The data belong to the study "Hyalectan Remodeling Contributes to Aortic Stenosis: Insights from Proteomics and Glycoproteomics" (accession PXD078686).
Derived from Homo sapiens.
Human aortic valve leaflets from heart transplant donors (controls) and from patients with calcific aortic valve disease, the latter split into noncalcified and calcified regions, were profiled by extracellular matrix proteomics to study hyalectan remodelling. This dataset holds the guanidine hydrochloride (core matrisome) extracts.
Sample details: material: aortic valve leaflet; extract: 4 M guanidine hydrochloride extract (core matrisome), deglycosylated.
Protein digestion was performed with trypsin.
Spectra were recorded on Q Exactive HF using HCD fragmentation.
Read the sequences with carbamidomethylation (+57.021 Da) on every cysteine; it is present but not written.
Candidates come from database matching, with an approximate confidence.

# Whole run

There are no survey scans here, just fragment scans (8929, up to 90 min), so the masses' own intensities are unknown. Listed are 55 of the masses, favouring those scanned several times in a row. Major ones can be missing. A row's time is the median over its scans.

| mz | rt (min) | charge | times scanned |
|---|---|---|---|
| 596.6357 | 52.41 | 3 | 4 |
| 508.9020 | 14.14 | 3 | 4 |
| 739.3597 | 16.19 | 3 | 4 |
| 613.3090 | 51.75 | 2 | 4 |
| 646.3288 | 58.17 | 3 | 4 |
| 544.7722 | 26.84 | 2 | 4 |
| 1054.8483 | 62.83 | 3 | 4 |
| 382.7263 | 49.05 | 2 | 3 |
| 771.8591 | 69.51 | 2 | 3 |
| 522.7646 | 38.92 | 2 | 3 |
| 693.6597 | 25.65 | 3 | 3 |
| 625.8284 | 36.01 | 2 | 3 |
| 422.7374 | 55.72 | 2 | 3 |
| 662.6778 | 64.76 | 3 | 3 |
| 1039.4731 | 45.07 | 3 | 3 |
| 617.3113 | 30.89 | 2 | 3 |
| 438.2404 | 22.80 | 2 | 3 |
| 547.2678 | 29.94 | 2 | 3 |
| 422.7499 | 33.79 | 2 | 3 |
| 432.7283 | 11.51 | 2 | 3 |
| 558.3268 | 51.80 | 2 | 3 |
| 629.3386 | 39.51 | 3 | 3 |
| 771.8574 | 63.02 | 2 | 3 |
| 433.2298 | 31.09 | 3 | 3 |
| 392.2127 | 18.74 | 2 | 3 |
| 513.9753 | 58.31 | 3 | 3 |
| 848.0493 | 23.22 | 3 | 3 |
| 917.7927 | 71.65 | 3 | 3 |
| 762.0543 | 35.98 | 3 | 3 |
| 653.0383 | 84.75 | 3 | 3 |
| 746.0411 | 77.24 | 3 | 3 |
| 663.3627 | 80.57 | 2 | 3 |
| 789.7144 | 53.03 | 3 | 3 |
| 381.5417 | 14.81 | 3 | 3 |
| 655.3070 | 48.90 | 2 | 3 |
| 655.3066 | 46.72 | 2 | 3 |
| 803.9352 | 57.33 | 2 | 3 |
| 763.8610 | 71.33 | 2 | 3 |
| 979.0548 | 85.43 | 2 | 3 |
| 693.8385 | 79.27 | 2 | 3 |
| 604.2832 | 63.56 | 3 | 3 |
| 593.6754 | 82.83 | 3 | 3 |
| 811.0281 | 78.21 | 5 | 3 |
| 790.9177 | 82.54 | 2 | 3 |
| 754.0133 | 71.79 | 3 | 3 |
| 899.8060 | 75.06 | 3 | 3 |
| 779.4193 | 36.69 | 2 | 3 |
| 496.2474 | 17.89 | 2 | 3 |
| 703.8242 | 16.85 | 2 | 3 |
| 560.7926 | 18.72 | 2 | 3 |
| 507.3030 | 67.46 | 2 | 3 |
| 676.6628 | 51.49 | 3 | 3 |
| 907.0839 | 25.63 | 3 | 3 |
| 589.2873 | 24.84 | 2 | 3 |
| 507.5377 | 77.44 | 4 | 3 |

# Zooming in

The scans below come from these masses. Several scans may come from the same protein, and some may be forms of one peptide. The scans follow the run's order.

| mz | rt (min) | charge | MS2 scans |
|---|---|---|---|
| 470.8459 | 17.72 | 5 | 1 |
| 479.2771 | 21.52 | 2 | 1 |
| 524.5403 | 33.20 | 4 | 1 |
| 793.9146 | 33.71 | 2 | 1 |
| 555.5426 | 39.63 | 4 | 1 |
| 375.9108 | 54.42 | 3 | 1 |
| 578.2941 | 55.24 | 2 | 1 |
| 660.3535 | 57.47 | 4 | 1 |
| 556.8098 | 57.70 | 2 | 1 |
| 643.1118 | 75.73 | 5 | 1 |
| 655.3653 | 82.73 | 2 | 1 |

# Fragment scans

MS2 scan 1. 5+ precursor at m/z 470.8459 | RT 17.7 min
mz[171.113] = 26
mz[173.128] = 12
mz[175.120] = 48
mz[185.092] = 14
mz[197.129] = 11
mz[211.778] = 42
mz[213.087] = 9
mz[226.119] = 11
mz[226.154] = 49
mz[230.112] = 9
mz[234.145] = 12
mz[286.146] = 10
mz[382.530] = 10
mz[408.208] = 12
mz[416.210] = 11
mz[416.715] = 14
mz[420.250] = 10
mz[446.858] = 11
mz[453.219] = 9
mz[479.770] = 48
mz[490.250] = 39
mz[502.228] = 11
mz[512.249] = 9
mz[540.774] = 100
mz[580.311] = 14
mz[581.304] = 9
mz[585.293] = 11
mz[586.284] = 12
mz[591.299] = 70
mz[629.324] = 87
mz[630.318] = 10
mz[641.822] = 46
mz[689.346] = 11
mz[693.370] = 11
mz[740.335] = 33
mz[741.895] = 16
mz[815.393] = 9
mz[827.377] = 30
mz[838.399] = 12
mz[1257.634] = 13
Peak labels: 171.113 a2; 234.145 y2; 420.250 y4; 479.770 y9++; 512.249 int PDGNK; 629.324 y12++; 630.318 b13-H2O++; 689.346 y7; 693.370 y13++; 741.895 y14++; 1257.634 y12
Match: TPDGNKSPAPKPSDLRPGDVSSK, probability 0.90
Protein: Caldesmon (CALD1, Q05682)

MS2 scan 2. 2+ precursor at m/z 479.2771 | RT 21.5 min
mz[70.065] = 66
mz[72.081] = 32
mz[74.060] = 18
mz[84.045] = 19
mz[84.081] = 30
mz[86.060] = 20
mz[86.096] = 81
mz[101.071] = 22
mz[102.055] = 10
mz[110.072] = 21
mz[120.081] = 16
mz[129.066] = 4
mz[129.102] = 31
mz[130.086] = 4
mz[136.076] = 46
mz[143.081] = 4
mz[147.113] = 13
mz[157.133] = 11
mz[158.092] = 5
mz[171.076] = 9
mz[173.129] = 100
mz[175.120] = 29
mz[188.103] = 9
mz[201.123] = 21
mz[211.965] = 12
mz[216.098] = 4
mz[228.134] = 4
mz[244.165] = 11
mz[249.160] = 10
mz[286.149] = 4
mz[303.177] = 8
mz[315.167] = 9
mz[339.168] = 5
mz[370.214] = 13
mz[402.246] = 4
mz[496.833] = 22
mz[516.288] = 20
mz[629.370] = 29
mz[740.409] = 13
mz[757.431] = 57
Peak labels: 72.081 V immonium; 74.060 a1; 84.045 Q-NH3 immonium; 86.096 L/I immonium; 101.071 Q immonium; 158.092 y1-NH3; 173.129 a2; 175.120 y1; 201.123 b2; 228.134 int VQ; 286.149 y2-NH3; 303.177 y2; 402.246 y3; 516.288 y4; 629.370 y5; 740.409 y6-NH3; 757.431 y6
Match: TVQLNVQR, probability 0.99
Protein: Matrix-remodeling-associated protein 5 (MXRA5, Q9NR99)

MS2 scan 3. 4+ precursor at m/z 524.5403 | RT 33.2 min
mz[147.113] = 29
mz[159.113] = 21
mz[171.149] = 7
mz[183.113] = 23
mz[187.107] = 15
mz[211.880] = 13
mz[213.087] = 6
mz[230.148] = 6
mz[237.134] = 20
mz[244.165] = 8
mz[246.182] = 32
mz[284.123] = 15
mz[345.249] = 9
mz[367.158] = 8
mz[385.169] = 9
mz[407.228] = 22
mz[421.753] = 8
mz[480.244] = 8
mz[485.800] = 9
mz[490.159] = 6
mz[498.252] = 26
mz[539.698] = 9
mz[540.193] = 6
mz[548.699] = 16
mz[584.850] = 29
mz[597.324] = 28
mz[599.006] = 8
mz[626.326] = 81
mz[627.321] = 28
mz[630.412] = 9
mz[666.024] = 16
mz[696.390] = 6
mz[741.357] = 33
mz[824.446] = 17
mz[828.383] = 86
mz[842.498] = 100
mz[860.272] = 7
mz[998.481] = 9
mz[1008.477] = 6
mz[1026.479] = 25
Peak labels: 147.113 y1; 159.113 a2; 187.107 b2; 246.182 y2; 284.123 b3-H2O; 345.249 y3; 385.169 int PDAT; 421.753 y8++; 485.800 y9++; 498.252 int PDATL; 584.850 y11++; 597.324 int PDATLV; 627.321 b12++; 630.412 y6; 666.024 y19+++; 842.498 y8
Match: VSDIRPGSDPTKPDATLVVK, probability 0.90
Protein: Inter-alpha-trypsin inhibitor heavy chain H3 (ITIH3, Q06033)

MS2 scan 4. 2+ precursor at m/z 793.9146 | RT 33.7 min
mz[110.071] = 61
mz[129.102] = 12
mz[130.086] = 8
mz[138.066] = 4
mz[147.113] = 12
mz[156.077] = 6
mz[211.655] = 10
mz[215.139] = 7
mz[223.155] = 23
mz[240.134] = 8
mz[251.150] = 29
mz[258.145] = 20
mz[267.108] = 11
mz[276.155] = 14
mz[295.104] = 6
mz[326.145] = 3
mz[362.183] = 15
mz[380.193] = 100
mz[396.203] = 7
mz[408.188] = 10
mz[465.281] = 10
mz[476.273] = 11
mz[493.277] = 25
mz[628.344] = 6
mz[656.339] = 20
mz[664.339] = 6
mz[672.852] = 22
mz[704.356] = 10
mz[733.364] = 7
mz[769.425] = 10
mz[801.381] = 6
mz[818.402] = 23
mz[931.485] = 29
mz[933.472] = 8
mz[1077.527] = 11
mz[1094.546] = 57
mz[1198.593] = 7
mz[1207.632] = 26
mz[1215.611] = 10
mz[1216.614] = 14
Peak labels: 110.071 H immonium; 129.102 y1-H2O; 130.086 y1-NH3; 147.113 y1; 215.139 a2; 223.155 int HL-CO; 251.150 int HL; 258.145 y2-H2O; 267.108 int EH; 276.155 y2; 362.183 b3-H2O; 380.193 b3; 465.281 a4; 476.273 y4; 493.277 b4; 628.344 a5; 656.339 b5; 664.339 y11-NH3++; 672.852 y11++; 704.356 y6; 769.425 b6; 801.381 y7-NH3; 818.402 y7; 931.485 y8; 1077.527 y9-NH3; 1094.546 y9; 1198.593 b10; 1207.632 y10
Match: LEHLYLNNNSIEK, probability 0.99
Protein: Prolargin (PRELP, P51888)

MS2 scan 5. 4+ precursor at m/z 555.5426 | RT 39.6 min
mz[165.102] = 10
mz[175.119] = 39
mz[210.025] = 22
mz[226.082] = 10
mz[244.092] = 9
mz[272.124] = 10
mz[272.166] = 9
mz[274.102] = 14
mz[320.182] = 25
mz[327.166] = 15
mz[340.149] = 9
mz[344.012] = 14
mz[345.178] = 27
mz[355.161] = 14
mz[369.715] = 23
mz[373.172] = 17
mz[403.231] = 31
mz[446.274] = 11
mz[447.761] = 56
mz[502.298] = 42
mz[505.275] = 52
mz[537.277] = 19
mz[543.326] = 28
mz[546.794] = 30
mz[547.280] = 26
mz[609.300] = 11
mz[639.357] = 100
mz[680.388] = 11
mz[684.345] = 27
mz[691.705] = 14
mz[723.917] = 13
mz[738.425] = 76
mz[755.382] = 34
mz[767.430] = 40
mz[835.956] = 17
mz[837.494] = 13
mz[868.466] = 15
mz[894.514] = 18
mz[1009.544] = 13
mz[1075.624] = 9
Peak labels: 175.119 y1; 272.166 y5++; 446.274 y4; 543.326 y5; 680.388 y14++; 723.917 y15++; 767.430 y16++; 835.956 y17++; 1075.624 y11
Match: FCQLHSSGARPPAPAVPGLTR, probability 0.90
Protein: Latent-transforming growth factor beta-binding protein 4 (LTBP4, Q8N2S1)
Looks chimeric with: QDIAFAYQR/2 at m/z 556.28, with 244.092 b2; 537.277 y4; 684.345 y5; 755.382 y6; 868.466 y7

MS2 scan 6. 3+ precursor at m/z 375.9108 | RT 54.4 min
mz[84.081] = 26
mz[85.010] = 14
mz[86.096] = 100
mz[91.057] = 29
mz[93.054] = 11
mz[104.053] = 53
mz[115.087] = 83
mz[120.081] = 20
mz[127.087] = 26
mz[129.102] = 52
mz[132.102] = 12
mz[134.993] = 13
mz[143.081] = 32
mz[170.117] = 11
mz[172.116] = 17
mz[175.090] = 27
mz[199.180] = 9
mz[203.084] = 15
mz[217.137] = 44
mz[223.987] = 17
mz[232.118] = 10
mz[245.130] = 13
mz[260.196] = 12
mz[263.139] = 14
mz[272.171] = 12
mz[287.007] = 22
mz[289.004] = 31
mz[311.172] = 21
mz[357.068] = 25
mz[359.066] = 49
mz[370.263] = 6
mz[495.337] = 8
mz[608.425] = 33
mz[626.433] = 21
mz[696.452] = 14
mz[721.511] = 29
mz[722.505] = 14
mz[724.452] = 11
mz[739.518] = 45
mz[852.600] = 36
Peak labels: 84.081 K-NH3 immonium; 86.096 L/I immonium; 104.053 M immonium; 115.087 a2; 132.102 y1; 143.081 b2; 260.196 y2; 370.263 y6++; 495.337 int RPLK; 626.433 y5; 739.518 y6; 852.600 y7
Match: AAMLIRPLKL, probability 0.99
Protein: Angiopoietin-related protein 6 (ANGPTL6, Q8NI99)

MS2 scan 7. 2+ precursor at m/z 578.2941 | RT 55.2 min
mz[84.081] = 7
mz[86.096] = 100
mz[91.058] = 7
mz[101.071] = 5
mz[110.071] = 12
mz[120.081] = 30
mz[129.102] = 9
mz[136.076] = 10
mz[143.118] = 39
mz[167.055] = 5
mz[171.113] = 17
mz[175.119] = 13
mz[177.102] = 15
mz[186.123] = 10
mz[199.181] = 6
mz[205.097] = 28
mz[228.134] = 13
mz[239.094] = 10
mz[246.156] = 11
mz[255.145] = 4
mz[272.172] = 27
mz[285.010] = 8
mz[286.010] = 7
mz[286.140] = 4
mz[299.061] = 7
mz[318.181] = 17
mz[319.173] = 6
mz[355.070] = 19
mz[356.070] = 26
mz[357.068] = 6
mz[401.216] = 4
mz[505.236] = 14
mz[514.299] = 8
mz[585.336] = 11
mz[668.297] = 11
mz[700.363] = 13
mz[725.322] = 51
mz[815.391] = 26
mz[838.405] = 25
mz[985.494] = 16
Peak labels: 86.096 L/I immonium; 120.081 F immonium; 136.076 Y immonium; 143.118 int LG-CO; 171.113 int LG; 175.119 y1; 177.102 a2; 205.097 b2; 318.181 b3; 319.173 y3; 505.236 y5; 668.297 y6; 725.322 y7; 838.405 y8
Match: GFLLGYGESGR, probability 0.99
Protein: Fibronectin type III domain-containing protein 1 (FNDC1, Q4ZHG4)

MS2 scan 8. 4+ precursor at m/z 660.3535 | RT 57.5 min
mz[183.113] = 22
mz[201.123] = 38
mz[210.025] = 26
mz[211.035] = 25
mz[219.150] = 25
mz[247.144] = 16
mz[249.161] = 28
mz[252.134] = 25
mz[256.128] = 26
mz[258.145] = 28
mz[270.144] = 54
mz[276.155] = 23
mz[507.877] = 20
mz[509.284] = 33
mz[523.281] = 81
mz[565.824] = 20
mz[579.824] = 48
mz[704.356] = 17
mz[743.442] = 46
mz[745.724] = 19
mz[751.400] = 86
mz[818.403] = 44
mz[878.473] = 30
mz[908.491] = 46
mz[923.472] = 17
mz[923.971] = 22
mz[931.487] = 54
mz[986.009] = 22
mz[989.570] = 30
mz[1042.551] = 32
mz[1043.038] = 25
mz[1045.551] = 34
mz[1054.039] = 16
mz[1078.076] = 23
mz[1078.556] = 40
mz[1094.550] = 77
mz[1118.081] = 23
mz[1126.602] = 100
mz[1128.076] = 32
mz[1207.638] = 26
Compared with scan 4, this peptide measures about 1051.57 Da heavier. Shared peaks include scan 4's y2, y6, y7, y8, y9 and y10.
Peak labels: 183.113 b2-H2O; 201.123 b2; 258.145 y2-H2O; 270.144 b3-H2O; 276.155 y2; 704.356 y6; 751.400 y19+++; 818.403 y7; 878.473 b9-H2O; 931.487 y8; 986.009 y16++; 1042.551 y17++; 1078.076 y18++; 1094.550 y9; 1118.081 y19-NH3++; 1126.602 y19++; 1207.638 y10
Match: ISSVPAINNRLEHLYLNNNSIEK, probability 0.99
Protein: Prolargin (PRELP, P51888)

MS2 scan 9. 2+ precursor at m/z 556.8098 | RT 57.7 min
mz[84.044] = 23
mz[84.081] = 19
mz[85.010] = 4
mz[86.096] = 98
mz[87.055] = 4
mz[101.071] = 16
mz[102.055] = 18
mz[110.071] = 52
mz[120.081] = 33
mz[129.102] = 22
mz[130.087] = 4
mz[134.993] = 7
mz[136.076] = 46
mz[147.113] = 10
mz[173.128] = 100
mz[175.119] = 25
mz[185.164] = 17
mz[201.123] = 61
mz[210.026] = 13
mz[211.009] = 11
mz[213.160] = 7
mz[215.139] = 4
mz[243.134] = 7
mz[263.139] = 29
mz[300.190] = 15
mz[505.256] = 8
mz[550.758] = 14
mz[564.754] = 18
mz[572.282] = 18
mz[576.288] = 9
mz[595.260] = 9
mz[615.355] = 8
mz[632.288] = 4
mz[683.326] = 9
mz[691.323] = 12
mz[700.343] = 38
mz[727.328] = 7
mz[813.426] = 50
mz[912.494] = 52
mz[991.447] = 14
Peak labels: 84.044 Q-NH3 immonium; 86.096 L/I immonium; 101.071 Q immonium; 120.081 F immonium; 136.076 Y immonium; 173.128 a2; 175.119 y1; 185.164 int IV-CO; 201.123 b2; 213.160 int IV; 300.190 b3; 572.282 y4; 700.343 y5; 813.426 y6; 912.494 y7
Match: SIVLQSFYR, probability 0.99
Protein: Protein phosphatase 1L (PPM1L, Q5SGD2)

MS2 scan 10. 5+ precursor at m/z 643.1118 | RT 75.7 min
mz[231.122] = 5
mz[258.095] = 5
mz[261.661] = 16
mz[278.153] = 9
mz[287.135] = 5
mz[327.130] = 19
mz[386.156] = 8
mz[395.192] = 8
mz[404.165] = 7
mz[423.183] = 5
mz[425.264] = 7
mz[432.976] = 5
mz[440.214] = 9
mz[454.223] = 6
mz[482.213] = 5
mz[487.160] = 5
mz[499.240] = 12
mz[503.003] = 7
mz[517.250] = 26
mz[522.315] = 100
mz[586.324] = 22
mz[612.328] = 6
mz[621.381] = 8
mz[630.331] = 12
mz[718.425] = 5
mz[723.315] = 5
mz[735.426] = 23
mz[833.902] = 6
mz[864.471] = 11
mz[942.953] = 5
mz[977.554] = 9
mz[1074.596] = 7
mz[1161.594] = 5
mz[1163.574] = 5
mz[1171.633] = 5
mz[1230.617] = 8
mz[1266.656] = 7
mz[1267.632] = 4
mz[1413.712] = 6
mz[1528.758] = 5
Peak labels: 261.661 y4++; 287.135 int GTQ; 327.130 int PND; 425.264 y3; 440.214 int PNDL; 487.160 int CPND; 522.315 y4; 621.381 y5; 735.426 y6; 864.471 y7; 977.554 y8; 1161.594 y10-H2O; 1266.656 y11; 1413.712 y12
Match: IN(deam)GTQICPNDLVAFHDFSSDLENVPHLR isolated at M+2, probability 0.70; INGTQICPN(deam)DLVAFHDFSSDLENVPHLR isolated at M+2, probability 0.15
Protein: Prolargin (PRELP, P51888)

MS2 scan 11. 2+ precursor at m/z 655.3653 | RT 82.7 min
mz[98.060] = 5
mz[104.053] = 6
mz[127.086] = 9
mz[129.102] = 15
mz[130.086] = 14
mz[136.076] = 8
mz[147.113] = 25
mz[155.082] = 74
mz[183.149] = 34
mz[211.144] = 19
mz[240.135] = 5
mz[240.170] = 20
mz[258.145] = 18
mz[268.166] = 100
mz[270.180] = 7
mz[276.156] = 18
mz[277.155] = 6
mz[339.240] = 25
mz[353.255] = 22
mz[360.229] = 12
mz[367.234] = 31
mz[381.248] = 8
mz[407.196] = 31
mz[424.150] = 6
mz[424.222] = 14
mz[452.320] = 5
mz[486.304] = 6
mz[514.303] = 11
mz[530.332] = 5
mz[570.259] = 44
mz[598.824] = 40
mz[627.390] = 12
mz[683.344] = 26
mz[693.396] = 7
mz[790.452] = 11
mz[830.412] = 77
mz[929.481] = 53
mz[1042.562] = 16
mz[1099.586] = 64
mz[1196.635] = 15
Peak labels: 104.053 M immonium; 127.086 int PG-CO; 129.102 y1-H2O; 130.086 y1-NH3; 136.076 Y immonium; 147.113 y1; 155.082 int PG; 183.149 a2; 211.144 b2; 240.170 a3; 258.145 y2-H2O; 268.166 b3; 270.180 int GLV; 276.156 y2; 277.155 int LY; 353.255 a4; 360.229 int LVF; 367.234 int PGLV; 381.248 b4; 407.196 y3; 424.222 int FLY; 514.303 int PGLVF; 570.259 y4; 598.824 y10++; 627.390 b6; 683.344 y5; 830.412 y6; 929.481 y7; 1042.562 y8; 1099.586 y9; 1196.635 y10
Match: LPGLVFLYMEK, probability 0.99
Protein: Prolargin (PRELP, P51888)

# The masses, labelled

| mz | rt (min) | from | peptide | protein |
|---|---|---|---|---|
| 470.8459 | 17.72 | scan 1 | TPDGNKSPAPKPSDLRPGDVSSK | CALD1 |
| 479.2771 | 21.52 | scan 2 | TVQLNVQR | MXRA5 |
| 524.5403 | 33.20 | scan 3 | VSDIRPGSDPTKPDATLVVK | ITIH3 |
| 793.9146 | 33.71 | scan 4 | LEHLYLNNNSIEK | PRELP |
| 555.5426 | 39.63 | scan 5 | FCQLHSSGARPPAPAVPGLTR | LTBP4 |
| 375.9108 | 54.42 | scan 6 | AAMLIRPLKL | ANGPTL6 |
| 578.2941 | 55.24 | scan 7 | GFLLGYGESGR | FNDC1 |
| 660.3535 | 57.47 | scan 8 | ISSVPAINNRLEHLYLNNNSIEK | PRELP |
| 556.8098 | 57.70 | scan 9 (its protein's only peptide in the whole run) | SIVLQSFYR | PPM1L (rests on one peptide) |
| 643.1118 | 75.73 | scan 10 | IN(deam)GTQICPNDLVAFHDFSSDLENVPHLR isolated at M+2 (uncertain) | PRELP |
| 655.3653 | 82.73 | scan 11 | LPGLVFLYMEK | PRELP |

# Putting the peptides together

- Scans 4, 8, 10 and 11: 4 peptides of Prolargin (PRELP, P51888). These scans cover residues 149-159 and 303-353 of its 382 residues.